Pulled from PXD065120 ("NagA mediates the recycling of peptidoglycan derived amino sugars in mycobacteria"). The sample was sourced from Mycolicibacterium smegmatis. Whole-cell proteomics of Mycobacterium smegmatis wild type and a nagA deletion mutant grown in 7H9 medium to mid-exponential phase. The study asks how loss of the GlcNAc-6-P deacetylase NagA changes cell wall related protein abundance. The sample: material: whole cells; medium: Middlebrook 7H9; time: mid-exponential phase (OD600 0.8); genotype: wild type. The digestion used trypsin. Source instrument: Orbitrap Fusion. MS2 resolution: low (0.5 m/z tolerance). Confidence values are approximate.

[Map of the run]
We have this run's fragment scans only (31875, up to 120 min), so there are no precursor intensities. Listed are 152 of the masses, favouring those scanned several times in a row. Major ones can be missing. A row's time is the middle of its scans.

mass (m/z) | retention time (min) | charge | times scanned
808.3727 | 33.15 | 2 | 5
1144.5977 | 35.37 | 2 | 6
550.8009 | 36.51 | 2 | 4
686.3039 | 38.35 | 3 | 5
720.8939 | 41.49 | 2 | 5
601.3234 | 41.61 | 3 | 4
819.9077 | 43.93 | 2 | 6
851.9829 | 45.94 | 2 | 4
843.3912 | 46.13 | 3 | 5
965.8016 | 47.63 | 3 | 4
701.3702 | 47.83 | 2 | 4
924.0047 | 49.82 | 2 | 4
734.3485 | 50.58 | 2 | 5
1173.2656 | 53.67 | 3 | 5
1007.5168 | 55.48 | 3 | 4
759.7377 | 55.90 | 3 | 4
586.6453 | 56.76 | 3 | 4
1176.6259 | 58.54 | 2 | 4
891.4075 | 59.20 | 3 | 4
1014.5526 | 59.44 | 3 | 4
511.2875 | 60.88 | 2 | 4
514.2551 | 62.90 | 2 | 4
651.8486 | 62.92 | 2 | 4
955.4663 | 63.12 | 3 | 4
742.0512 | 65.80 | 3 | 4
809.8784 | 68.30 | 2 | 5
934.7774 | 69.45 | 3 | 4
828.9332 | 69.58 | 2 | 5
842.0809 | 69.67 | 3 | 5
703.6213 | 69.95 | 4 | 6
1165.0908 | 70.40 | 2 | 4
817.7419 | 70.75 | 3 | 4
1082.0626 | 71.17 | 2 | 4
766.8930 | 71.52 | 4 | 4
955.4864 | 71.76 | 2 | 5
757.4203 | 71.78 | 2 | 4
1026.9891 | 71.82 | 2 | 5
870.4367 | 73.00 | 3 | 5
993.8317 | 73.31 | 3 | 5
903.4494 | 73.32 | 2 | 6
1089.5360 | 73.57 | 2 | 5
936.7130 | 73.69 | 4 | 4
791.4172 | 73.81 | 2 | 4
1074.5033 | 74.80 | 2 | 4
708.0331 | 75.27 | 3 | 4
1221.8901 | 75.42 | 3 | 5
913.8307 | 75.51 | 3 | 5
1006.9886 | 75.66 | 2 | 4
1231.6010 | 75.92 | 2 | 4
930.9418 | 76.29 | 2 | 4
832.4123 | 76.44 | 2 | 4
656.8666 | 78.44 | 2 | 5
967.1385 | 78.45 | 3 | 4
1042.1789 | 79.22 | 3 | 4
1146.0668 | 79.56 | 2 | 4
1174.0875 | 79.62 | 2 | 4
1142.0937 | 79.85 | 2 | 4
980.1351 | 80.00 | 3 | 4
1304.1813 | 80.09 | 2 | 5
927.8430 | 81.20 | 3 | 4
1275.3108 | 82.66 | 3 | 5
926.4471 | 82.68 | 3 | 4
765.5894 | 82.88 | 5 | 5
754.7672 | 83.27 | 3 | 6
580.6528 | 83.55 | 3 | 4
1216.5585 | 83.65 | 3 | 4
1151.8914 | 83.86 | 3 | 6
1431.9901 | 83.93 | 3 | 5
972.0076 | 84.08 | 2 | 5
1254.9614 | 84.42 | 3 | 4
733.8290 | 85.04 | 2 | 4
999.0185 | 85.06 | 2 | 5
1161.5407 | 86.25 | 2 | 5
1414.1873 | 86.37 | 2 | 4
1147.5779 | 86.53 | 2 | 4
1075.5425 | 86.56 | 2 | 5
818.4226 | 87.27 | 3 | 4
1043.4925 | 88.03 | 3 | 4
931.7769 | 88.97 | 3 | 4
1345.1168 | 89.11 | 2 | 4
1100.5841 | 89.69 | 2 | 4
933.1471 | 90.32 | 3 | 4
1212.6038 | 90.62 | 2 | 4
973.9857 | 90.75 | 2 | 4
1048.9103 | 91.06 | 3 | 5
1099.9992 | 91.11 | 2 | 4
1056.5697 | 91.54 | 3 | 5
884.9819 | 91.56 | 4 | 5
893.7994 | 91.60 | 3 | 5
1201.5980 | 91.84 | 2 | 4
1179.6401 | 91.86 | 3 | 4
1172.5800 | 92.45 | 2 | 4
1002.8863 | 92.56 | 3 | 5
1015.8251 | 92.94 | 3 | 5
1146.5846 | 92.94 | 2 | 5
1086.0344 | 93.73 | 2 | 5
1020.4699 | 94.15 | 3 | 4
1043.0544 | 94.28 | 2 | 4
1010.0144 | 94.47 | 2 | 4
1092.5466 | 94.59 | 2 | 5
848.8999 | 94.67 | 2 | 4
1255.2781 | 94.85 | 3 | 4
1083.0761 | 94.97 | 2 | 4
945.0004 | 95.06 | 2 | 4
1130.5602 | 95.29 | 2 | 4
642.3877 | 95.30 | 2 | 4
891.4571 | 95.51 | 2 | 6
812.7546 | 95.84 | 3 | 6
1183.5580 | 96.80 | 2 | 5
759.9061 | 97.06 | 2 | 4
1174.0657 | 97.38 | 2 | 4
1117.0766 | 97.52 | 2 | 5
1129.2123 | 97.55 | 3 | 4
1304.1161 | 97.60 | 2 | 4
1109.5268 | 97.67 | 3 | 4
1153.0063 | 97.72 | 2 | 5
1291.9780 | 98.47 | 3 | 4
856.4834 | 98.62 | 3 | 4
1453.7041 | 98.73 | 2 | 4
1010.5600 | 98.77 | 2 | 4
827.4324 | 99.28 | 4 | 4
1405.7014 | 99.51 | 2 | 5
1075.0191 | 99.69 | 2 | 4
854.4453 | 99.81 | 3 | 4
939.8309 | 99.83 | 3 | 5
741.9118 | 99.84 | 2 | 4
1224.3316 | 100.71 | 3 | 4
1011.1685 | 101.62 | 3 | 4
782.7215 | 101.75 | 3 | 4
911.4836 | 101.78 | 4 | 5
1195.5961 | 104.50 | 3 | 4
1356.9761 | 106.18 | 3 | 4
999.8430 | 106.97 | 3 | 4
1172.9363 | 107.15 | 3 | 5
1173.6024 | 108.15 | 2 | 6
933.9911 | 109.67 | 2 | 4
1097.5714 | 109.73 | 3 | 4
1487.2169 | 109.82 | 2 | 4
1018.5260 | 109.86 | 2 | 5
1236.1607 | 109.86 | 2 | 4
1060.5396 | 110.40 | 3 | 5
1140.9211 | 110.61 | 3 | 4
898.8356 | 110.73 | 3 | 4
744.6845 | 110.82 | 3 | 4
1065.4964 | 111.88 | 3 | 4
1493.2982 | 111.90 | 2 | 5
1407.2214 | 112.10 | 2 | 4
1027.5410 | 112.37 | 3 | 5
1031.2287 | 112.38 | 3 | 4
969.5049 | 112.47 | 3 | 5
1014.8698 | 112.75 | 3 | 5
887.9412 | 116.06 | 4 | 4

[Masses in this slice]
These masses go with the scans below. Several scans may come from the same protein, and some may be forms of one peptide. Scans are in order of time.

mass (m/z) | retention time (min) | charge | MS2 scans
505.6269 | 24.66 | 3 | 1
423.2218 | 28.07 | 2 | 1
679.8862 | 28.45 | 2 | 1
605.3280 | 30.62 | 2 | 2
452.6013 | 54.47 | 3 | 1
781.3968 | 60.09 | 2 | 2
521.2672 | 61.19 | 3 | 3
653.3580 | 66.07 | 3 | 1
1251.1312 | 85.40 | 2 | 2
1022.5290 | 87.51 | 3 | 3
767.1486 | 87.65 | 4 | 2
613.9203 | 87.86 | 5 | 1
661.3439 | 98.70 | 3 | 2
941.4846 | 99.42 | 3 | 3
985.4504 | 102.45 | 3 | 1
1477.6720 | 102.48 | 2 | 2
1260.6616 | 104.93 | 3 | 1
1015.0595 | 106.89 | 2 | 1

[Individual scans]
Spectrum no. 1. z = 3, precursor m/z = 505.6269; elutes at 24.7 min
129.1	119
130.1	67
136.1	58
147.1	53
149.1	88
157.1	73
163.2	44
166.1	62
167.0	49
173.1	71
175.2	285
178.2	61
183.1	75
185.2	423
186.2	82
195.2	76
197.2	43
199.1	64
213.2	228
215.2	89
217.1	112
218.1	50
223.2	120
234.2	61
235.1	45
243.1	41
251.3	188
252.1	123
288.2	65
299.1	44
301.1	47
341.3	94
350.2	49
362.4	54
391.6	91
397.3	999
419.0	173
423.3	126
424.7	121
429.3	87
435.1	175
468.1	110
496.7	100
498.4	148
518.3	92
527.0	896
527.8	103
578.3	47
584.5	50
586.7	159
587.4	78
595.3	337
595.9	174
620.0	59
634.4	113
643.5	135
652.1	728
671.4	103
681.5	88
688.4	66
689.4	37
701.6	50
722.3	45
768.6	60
Ranking:
- LVLHGGHISVNGRR - almost certain, 99%
Annotation: y1 175.2 | a2 185.2 | b2 213.2 | y11+++ 397.3 | y13+++ 468.1 | y9++ or b10-H2O++ 498.4 | y10++ 527.0 | y11++ 595.3 | y12++ 652.1 | y6 688.4 | y6 isotope 689.4 | y13++ 701.6

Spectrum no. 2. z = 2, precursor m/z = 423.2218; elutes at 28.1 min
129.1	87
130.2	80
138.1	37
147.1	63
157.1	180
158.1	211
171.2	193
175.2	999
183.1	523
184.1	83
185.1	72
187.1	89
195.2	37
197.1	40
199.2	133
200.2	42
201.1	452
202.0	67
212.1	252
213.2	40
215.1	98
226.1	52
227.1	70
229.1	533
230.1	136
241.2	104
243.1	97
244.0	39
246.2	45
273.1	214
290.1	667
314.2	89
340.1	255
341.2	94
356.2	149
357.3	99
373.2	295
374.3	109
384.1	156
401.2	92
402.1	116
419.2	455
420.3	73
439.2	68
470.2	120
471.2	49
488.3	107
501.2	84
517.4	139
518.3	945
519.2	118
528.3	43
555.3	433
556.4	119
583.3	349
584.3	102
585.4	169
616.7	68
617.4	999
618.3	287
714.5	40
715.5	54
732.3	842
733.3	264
Ranking:
- LDVVEDR - almost certain, 99%
Annotation: y1-H2O 157.1 | y1 175.2 | a2 201.1 | b2 229.1 | y2-NH3 273.1 | y2 290.1 | y3-H2O 401.2 | y3-NH3 402.1 | y3 419.2 | y3 isotope 420.3 | y4-NH3 501.2 | y4 518.3 | y4 isotope 519.2 | a5 528.3 | y5 617.4 | y5 isotope 618.3 | y6-H2O 714.5 | y6 732.3 | y6 isotope 733.3

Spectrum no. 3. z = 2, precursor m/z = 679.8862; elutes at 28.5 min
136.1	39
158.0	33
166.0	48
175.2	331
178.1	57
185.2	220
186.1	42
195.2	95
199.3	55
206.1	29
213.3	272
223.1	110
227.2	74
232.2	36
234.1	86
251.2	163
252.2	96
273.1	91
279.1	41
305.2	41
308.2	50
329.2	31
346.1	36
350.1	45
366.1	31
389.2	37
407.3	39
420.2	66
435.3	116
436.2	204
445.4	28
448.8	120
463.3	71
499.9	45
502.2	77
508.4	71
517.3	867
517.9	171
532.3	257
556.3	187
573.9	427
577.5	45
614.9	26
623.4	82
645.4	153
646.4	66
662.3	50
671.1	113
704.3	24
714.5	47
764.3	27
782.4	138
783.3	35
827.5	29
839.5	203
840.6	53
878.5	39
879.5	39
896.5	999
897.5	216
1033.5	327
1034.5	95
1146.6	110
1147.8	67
Relative to scan 1, the neutral mass is about 156.10 Da lighter. The peaks in common include scan 1's b2 and y1. Moved by the same mass, divided by the ion's charge: scan 1's y6 to 532.3 (y5 here), y11++ to 517.3 (y10++ here), y12++ to 573.9 (y11++ here), y13++ to 623.4 (y12++ here).
Ranking:
- LVLHGGHISVNGR - almost certain, 99%
Annotation: y1 175.2 | a2 185.2 | b2-H2O 195.2 | b2 213.3 | y2 232.2 | b3-H2O 308.2 | y3-NH3 329.2 | y3 346.1 | y8++ 420.2 | a4 435.3 | y9++ or b9-H2O++ 448.8 | b4 463.3 | y10++ 517.3 | y5 532.3 | y11++ 573.9 | b6 577.5 | y12++ 623.4 | y6 645.4 | y6 isotope 646.4 | parent-H2O++ 671.1 | b7 714.5 | y7 782.4 | y7 isotope 783.3 | b8 827.5 | y8 839.5 | y8 isotope 840.6 | y9-H2O 878.5 | y9 896.5 | y9 isotope 897.5 | y10 1033.5 | y10 isotope 1034.5 | y11 1146.6 | y11 isotope 1147.8

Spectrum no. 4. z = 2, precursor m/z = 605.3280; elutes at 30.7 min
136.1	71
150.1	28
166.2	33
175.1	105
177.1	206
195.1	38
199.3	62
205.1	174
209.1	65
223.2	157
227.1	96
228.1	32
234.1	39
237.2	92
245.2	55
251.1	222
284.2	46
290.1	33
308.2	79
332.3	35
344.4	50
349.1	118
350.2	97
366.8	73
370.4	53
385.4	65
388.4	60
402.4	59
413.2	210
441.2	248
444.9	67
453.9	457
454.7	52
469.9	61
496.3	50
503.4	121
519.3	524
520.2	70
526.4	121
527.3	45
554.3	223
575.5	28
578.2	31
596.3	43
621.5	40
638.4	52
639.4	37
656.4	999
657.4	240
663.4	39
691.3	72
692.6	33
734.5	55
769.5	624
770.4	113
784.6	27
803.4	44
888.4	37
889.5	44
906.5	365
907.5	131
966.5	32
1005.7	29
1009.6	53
Ranking:
- GFVHLHGLSSR - almost certain, 99%
Annotation: y1 175.1 | a2 177.1 | b2 205.1 | y2-NH3 245.2 | y5-H2O++ 251.1 | y3-NH3 332.3 | y3 349.1 | a4 413.2 | b4 441.2 | y8++ 453.9 | y9++ 503.4 | y5 519.3 | y5 isotope 520.2 | a5 526.4 | b5 554.3 | y6-H2O 638.4 | y6 656.4 | y6 isotope 657.4 | a6 663.4 | b6 691.3 | y7 769.5 | y7 isotope 770.4 | y8-NH3 889.5 | y8 906.5 | y8 isotope 907.5 | y9 1005.7

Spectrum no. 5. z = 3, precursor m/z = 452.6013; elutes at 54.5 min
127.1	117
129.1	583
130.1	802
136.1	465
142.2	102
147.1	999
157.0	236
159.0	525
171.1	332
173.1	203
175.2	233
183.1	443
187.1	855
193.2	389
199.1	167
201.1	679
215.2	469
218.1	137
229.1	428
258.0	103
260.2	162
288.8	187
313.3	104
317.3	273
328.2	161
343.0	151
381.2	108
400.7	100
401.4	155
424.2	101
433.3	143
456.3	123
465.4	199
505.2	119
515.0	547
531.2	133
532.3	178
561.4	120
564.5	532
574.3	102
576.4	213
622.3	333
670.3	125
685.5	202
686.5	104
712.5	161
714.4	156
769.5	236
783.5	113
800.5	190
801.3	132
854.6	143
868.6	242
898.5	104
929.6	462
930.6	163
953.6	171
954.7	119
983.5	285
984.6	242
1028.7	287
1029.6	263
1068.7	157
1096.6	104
Relative to scan 2, the neutral mass is about 510.35 Da heavier. Recurring here: scan 2's b2. Shifted by that mass: that scan's y1 to 685.5 (y6 here), y2 to 800.5 (y7 here), y3 to 929.6 (y8 here), y4 to 1028.7 (y9 here).
Ranking:
- LDVVEDRLVGIK - almost certain, 99%
Annotation: y1-H2O 129.1 | y1 147.1 | a2 201.1 | b2 229.1 | y2 260.2 | y3 317.3 | b3 328.2 | y7++ 400.7 | y8++ 465.4 | y9++ 515.0 | y10++ 564.5 | y11++ 622.3 | y6 685.5 | y6 isotope 686.5 | y7-NH3 783.5 | y7 800.5 | y8 929.6 | y8 isotope 930.6 | y9 1028.7 | b10 1096.6

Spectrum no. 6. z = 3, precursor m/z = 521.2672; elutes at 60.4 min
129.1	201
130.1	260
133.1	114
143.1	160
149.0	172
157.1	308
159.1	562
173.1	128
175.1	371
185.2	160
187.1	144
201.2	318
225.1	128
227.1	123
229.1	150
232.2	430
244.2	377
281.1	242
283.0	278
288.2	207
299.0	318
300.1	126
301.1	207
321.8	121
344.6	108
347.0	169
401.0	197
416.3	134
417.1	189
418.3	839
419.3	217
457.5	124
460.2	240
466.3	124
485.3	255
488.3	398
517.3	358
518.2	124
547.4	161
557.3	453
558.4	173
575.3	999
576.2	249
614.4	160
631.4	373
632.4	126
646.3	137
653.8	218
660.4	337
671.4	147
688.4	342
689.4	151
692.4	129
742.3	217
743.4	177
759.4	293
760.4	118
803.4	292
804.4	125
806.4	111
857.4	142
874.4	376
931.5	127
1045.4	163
Ranking:
- RSPFSIDQNVWGR - almost certain, 99%
Annotation: a1 129.1 | y1-H2O 157.1 | W immonium 159.1 | y1 175.1 | y2 232.2 | b2 244.2 | b5++ 288.2 | y3 418.3 | y3 isotope 419.3 | b8++ 466.3 | b4 488.3 | y4 517.3 | y4 isotope 518.2 | b5-H2O 557.3 | b5-H2O isotope 558.4 | b5 575.3 | b5 isotope 576.2 | y5 631.4 | y5 isotope 632.4 | b6 688.4 | b6 isotope 689.4 | y6 759.4 | y6 isotope 760.4 | b7 803.4 | b7 isotope 804.4 | y7-NH3 857.4 | y7 874.4 | b8 931.5 | b9 1045.4

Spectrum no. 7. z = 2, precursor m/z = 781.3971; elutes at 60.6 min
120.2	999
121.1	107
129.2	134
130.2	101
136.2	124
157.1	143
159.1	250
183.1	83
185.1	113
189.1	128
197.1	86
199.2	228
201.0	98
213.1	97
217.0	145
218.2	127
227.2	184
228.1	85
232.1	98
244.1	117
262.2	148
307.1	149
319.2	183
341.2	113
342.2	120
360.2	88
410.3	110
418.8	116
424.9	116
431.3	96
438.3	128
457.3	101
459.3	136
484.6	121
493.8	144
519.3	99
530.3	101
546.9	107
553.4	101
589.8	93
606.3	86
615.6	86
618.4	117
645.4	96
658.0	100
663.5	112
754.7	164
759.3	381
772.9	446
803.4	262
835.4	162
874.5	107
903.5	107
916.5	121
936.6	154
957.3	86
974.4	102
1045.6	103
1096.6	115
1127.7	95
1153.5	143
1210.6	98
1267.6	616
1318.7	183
Same neutral mass as scan 6, at another charge and at about the same time. The peaks in common include that scan's b2, b7, b9, y2, y6 and y7.
Ranking:
- RSPFSIDQNVWGR - almost certain, 98%
Annotation: F immonium 120.2 | a1 129.2 | y1-H2O 157.1 | W immonium 159.1 | b2-NH3 227.2 | y2 232.1 | b2 244.1 | b3 341.2 | y6 759.3 | b7 803.4 | y7 874.5 | b9 1045.6 | y11 1318.7

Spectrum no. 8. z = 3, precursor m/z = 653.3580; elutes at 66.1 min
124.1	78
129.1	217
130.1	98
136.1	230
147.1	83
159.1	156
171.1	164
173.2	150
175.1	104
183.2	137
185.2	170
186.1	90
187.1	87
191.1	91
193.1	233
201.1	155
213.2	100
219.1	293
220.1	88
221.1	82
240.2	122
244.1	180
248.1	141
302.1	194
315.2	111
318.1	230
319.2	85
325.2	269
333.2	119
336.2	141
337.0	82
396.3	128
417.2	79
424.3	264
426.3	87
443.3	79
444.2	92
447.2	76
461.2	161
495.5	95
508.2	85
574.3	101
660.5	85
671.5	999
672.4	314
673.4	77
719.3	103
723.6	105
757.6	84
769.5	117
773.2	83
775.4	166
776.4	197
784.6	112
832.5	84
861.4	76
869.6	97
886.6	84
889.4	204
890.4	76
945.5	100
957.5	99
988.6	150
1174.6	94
Ranking:
- EKAIAFAEENAIPINVTK - almost certain, 99%
Annotation: y1-H2O 129.1 | y1 147.1 | b2-H2O 240.2 | y2 248.1 | y6++ 336.2 | b4-H2O 424.3 | y4-H2O 443.3 | y4-NH3 444.2 | y4 461.2 | b9++ 495.5 | y5 574.3 | b6 660.5 | y6 671.5 | y6 isotope 672.4 | y13++ 723.6 | y7 784.6 | b11 1174.6

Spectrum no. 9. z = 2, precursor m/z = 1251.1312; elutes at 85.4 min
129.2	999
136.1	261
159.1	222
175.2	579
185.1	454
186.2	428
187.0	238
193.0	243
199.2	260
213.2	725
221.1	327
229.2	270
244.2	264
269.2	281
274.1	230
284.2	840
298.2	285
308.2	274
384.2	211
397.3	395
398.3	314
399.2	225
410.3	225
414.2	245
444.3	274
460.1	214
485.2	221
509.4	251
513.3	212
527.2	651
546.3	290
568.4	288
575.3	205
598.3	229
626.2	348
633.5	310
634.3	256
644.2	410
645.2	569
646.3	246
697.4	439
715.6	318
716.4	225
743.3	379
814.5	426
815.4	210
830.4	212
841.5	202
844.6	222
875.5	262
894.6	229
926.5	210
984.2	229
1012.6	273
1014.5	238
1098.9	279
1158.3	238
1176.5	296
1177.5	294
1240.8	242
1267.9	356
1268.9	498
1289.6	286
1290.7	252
Ranking:
- ETGKEVVAVAIDLGQGGEDMEVVR - highly likely, 90%
Annotation: y1 175.2 | b2-H2O 213.2 | y2 274.1 | y4-NH3 485.2 | b5-H2O 527.2 | b6-H2O 626.2 | y5 633.5 | b6 644.2 | y12++ 645.2 | b7 743.3 | b8 814.5 | b8 isotope 815.4 | y16++ 844.6 | y11 1176.5 | y12 1289.6 | y12 isotope 1290.7

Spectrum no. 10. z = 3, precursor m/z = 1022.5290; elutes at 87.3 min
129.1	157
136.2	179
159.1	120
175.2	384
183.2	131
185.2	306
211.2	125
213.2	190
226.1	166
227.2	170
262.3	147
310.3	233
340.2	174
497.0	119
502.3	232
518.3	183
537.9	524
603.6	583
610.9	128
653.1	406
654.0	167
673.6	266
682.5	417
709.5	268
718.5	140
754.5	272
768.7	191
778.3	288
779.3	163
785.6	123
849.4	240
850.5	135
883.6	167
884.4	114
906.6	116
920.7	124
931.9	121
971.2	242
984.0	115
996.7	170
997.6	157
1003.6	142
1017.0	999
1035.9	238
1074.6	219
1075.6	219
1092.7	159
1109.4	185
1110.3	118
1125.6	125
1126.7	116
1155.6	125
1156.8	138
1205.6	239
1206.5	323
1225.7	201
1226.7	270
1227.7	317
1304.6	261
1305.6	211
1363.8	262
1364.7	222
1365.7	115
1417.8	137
Ranking:
- SREIYEAPGAMVLITAHTELEHVTLER - almost certain, 99%
Annotation: Y immonium 136.2 | y1 175.2 | b2-H2O 226.1 | b2-NH3 227.2 | b9++ 502.3 | y4 518.3 | b10++ 537.9 | b11++ 603.6 | b12++ 653.1 | y11++ 682.5 | b13++ 709.5 | y6 754.5 | y13++ 768.7 | b6 778.3 | b6 isotope 779.3 | b7 849.4 | b7 isotope 850.5 | y7 883.6 | y7 isotope 884.4 | b17++ 920.7 | b18++ 971.2 | y8 or y17++ 996.7 | b9 1003.6 | b19++ 1035.9 | b10 1074.6 | y20++ 1109.4 | y9 1125.6 | b21++ 1156.8 | b11 1205.6 | y10 1226.7 | b12 1304.6 | b12 isotope 1305.6 | y11 1363.8 | y11 isotope 1364.7 | b13 1417.8

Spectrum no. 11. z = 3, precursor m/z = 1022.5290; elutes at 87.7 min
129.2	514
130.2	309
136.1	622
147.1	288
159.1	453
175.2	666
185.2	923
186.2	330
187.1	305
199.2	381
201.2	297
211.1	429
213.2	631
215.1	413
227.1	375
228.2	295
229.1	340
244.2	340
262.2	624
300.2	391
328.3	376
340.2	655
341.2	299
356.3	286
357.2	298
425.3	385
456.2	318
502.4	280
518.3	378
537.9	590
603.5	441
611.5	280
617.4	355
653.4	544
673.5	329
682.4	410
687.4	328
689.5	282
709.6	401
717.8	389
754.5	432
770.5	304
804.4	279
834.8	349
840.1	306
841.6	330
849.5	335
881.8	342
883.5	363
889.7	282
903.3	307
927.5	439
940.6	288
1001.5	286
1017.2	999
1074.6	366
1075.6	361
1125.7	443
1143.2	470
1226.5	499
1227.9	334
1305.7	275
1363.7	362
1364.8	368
The same precursor as scan 10 and at about the same time. The peaks in common include scan 10's b13++, y1, y4, y6, y7, y9, y10 and y11.
Ranking:
- SREIYEAPGAMVLITAHTELEHVTLER - almost certain, 99%
Annotation: Y immonium 136.1 | y1 175.2 | b2 244.2 | b3-NH3 356.3 | b7++ 425.3 | b9++ 502.4 | y4 518.3 | b10++ 537.9 | b11++ 603.5 | y5 617.4 | b13++ 709.6 | y6 754.5 | b7 849.5 | y15++ 881.8 | y7 883.5 | b10 1074.6 | y9 1125.7 | y10 1226.5 | y11 1363.7 | y11 isotope 1364.8

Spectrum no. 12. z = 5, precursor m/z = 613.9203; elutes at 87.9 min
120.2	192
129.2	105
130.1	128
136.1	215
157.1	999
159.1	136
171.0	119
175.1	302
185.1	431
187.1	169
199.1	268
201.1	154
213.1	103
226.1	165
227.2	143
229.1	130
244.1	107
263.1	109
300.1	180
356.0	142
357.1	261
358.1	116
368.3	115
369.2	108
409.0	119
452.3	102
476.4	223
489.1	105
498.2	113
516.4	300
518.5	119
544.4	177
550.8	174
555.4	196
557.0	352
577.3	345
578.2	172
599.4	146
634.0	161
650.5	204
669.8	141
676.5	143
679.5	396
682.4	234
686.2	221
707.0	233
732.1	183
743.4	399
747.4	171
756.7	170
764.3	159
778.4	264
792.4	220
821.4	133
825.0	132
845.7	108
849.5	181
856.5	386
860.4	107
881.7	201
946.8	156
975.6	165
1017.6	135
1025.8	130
The same neutral mass as scan 10, in a different charge state. Shared peaks include scan 10's b6, b7, y1 and y4.
Ranking:
- SREIYEAPGAMVLITAHTELEHVTLER - highly likely, 90%
Annotation: Y immonium 136.1 | y1-H2O 157.1 | y1 175.1 | b3++ 187.1 | b2-H2O 226.1 | b2 244.1 | y4 518.5 | y5-H2O 599.4 | b6 778.4 | y14++ 825.0 | b7 849.5 | y15++ 881.7

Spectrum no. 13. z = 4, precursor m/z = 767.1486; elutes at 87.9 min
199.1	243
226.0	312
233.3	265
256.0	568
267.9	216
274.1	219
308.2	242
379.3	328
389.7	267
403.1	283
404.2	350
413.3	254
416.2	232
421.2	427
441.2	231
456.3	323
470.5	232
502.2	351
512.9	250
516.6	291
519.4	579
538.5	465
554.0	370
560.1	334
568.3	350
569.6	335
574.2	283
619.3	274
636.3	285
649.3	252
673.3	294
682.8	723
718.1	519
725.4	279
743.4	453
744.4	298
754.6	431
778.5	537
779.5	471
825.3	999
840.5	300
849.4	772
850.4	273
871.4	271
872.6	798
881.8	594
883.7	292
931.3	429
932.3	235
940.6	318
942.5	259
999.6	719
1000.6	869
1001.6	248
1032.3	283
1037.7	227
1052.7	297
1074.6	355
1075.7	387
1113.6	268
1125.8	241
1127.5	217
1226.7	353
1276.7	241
The same neutral mass as scan 10, at another charge. Shared peaks include that scan's b6, b7, b10, y6, y9 and y10.
Ranking:
- SREIYEAPGAMVLITAHTELEHVTLER - almost certain, 99%
Annotation: b6++ 389.7 | y13+++ 512.9 | b5 649.3 | y12++ 718.1 | y6 754.6 | b6 778.5 | y14++ 825.3 | b7 849.4 | b7 isotope 850.4 | y15++ 881.8 | y16++ 931.3 | y18++ 1032.3 | b10 1074.6 | y9 1125.8 | y10 1226.7 | a12 1276.7

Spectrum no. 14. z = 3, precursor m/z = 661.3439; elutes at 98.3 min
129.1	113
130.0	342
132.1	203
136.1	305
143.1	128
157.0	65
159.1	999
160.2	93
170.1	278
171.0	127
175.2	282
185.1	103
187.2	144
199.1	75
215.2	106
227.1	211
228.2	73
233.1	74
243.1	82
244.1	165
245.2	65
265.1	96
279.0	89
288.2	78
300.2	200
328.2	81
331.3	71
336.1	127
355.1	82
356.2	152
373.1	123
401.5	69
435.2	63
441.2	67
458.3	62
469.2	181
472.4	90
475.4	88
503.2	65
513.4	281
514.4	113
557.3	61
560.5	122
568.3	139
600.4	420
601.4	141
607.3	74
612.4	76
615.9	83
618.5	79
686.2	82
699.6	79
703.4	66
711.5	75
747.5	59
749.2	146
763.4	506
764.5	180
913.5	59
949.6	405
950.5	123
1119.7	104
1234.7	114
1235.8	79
Ranking:
- WGELVYDGLWYSPLKR - almost certain, 99%
Annotation: Y immonium 136.1 | W immonium 159.1 | y1 175.2 | b3++ 187.2 | b2 244.1 | b3-H2O or y8+++ 355.1 | b3 373.1 | a4 458.3 | y7++ 475.4 | y4 513.4 | y4 isotope 514.4 | a5 557.3 | y9++ 560.5 | y5 600.4 | y5 isotope 601.4 | y11++ 699.6 | y12++ 749.2 | y6 763.4 | y6 isotope 764.5 | y7 949.6 | y7 isotope 950.5 | y9 1119.7 | y10 1234.7 | y10 isotope 1235.8

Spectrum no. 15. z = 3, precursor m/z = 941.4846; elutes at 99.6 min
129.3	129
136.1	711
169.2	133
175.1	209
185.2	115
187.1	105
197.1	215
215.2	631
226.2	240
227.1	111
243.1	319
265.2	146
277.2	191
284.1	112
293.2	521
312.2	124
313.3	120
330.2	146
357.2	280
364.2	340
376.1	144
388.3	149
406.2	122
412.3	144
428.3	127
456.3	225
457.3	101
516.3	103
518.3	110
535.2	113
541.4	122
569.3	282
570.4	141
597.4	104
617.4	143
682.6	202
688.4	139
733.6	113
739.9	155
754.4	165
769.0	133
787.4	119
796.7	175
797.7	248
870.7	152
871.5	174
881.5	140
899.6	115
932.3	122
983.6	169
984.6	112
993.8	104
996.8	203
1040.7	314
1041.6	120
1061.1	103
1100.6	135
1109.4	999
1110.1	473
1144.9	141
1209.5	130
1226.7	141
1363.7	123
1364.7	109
Compared with scan 12, this peptide measures about 243.13 Da lighter. The peaks in common include that scan's y1, y4 and y15++. Shifted by that mass: that scan's b6 to 535.2 (b4 here).
Ranking:
- EIYEAPGAMVLITAHTELEHVTLER - almost certain, 99%
Annotation: Y immonium 136.1 | y1 175.1 | a2 215.2 | b2 243.1 | b3-H2O 388.3 | b3 406.2 | y4 518.3 | b4 535.2 | y5 617.4 | y11++ or y18-H2O+++ 682.6 | y20+++ 739.9 | y6 754.4 | y15++ 881.5 | y17++ or y8 996.8 | y20++ 1109.4 | y21++ 1144.9 | y22++ or y10-NH3 1209.5 | y10 1226.7 | y11 1363.7 | y11 isotope 1364.7

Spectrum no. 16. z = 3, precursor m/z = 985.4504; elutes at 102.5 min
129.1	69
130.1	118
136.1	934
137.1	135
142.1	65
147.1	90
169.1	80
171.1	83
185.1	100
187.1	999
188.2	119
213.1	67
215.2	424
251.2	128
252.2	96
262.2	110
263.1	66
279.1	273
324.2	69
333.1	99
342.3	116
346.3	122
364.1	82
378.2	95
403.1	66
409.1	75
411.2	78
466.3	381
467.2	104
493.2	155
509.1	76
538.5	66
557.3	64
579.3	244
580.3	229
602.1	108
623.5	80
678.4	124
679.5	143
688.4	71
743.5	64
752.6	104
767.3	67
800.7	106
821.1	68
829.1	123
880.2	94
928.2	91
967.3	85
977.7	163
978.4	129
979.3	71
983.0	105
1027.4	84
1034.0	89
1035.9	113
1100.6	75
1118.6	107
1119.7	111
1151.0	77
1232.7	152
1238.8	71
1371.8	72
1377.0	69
Ranking:
- DVYDYTEDPTVHWNTPDEVVIGFDK - almost certain, 99%
Annotation: y1-H2O 129.1 | y1-NH3 130.1 | Y immonium 136.1 | y1 147.1 | a2 187.1 | b2 215.2 | y2 262.2 | b3 378.2 | y3 409.1 | y4 466.3 | y4 isotope 467.2 | b4 493.2 | y5 579.3 | y6 678.4 | y20+++ 767.3 | y14++ 829.1 | b16++ 967.3 | y17++ 977.7 | y10-H2O 1100.6 | y10 1118.6

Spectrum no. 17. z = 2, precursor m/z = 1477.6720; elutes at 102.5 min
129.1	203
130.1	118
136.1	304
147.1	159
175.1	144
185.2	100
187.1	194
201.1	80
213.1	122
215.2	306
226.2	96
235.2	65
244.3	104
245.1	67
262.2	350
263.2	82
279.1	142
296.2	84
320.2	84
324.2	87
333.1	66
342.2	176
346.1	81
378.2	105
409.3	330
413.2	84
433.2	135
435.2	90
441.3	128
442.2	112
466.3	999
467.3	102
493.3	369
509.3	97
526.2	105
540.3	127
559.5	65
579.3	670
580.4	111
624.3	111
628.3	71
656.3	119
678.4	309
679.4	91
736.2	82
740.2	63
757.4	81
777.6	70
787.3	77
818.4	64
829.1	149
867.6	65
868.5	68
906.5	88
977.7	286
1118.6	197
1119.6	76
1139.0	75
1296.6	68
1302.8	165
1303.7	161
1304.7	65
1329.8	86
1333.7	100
Same neutral mass as scan 16, in a different charge state and at about the same time. Recurring here: scan 16's y2, y3, y4, y5, y6, y10, y14++ and y17++.
Ranking:
- DVYDYTEDPTVHWNTPDEVVIGFDK - almost certain, 99%
Annotation: y1-H2O 129.1 | Y immonium 136.1 | y1 147.1 | a2 187.1 | b2 215.2 | y2-H2O 244.3 | y2 262.2 | b3 378.2 | y3 409.3 | y4 466.3 | y4 isotope 467.3 | b4 493.3 | y5 579.3 | y5 isotope 580.4 | a5 628.3 | b5 656.3 | y6 678.4 | y6 isotope 679.4 | b6 757.4 | y7 777.6 | y14++ 829.1 | y8 906.5 | y17++ 977.7 | y10 1118.6 | y10 isotope 1119.6 | b19++ 1139.0 | y12 1333.7

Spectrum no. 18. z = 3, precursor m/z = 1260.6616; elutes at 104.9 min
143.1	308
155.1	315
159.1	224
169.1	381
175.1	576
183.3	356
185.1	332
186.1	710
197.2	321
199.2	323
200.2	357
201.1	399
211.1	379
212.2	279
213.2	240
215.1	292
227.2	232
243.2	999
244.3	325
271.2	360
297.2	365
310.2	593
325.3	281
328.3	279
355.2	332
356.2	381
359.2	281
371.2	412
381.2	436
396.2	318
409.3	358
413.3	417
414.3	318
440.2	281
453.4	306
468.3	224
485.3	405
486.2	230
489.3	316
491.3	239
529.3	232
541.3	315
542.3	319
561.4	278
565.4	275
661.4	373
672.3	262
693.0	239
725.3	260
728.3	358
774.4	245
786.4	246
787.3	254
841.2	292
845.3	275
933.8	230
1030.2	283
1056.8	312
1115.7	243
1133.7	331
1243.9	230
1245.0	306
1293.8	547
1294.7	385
Ranking:
- NAGIEPLVVVSDVDEDAIIAAHPSAPPDQVVTALASAK - about even, 60%
Annotation: b2-NH3 169.1 | b2 186.1 | y2-H2O 200.2 | a3 215.1 | b3 243.2 | a4 328.3 | b4 356.2 | y4-NH3 359.2 | b5-NH3 468.3 | b5 485.3 | y5 489.3 | y7 661.4 | y17++ 845.3 | y26++ 1293.8

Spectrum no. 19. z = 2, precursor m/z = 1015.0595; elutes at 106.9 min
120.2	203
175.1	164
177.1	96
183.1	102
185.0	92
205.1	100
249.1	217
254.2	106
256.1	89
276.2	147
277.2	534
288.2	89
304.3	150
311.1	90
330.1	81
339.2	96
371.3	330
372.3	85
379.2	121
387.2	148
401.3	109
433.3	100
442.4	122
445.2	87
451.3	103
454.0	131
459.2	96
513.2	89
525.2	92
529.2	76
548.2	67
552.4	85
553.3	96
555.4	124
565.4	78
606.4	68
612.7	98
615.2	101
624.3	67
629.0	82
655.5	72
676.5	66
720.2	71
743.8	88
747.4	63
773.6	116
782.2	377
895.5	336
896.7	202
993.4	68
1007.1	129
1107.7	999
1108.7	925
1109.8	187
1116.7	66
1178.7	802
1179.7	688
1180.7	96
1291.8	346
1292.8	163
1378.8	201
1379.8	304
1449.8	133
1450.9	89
Ranking:
- FEVGFASLAPDLQVLAPVR - almost certain, 99%
Annotation: y1 175.1 | a2 249.1 | y2-H2O 256.1 | b2 277.2 | y3 371.3 | y3 isotope 372.3 | b4 433.3 | y4 442.4 | a5 552.4 | y5 555.4 | y8 895.5 | y8 isotope 896.7 | y9-NH3 993.4 | y10 1107.7 | b11-H2O 1116.7 | y11 1178.7 | y11 isotope 1179.7 | y12 1291.8 | y12 isotope 1292.8 | y13 1378.8 | y14 1449.8 | y14 isotope 1450.9

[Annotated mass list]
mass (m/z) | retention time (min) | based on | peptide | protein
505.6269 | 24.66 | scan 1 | LVLHGGHISVNGRR | argG
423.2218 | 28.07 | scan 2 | LDVVEDR | argG
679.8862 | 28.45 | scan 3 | LVLHGGHISVNGR | argG
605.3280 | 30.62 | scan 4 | GFVHLHGLSSR | argG
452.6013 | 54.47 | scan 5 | LDVVEDRLVGIK | argG
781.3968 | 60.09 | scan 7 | RSPFSIDQNVWGR | argG
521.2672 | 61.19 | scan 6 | RSPFSIDQNVWGR | argG
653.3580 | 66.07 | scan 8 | EKAIAFAEENAIPINVTK | argG
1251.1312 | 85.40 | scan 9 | ETGKEVVAVAIDLGQGGEDMEVVR | argG
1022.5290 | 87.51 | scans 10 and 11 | SREIYEAPGAMVLITAHTELEHVTLER | argG
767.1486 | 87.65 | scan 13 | SREIYEAPGAMVLITAHTELEHVTLER | argG
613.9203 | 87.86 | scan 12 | SREIYEAPGAMVLITAHTELEHVTLER | argG
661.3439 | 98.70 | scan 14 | WGELVYDGLWYSPLKR | argG
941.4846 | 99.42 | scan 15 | EIYEAPGAMVLITAHTELEHVTLER | argG
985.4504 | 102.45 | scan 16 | DVYDYTEDPTVHWNTPDEVVIGFDK | argG
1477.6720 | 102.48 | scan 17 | DVYDYTEDPTVHWNTPDEVVIGFDK | argG
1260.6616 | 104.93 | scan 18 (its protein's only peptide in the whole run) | NAGIEPLVVVSDVDEDAIIAAHPSAPPDQVVTALASAK (uncertain) | MSMEG_1811, if the peptide is right (rests on one peptide)
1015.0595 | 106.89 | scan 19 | FEVGFASLAPDLQVLAPVR | argG

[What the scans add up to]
- Scans 1, 2, 3, 4, 5, 6, 7, 8, 9, 10, 11, 12, 13, 14, 15, 16, 17 and 19: 13 peptides of Argininosuccinate synthase (argG, A0QYS6). These scans cover residues 25-48, 128-146, 153-183, 200-224, 256-294, 307-322, 341-354 and 380-390 of its 399 residues.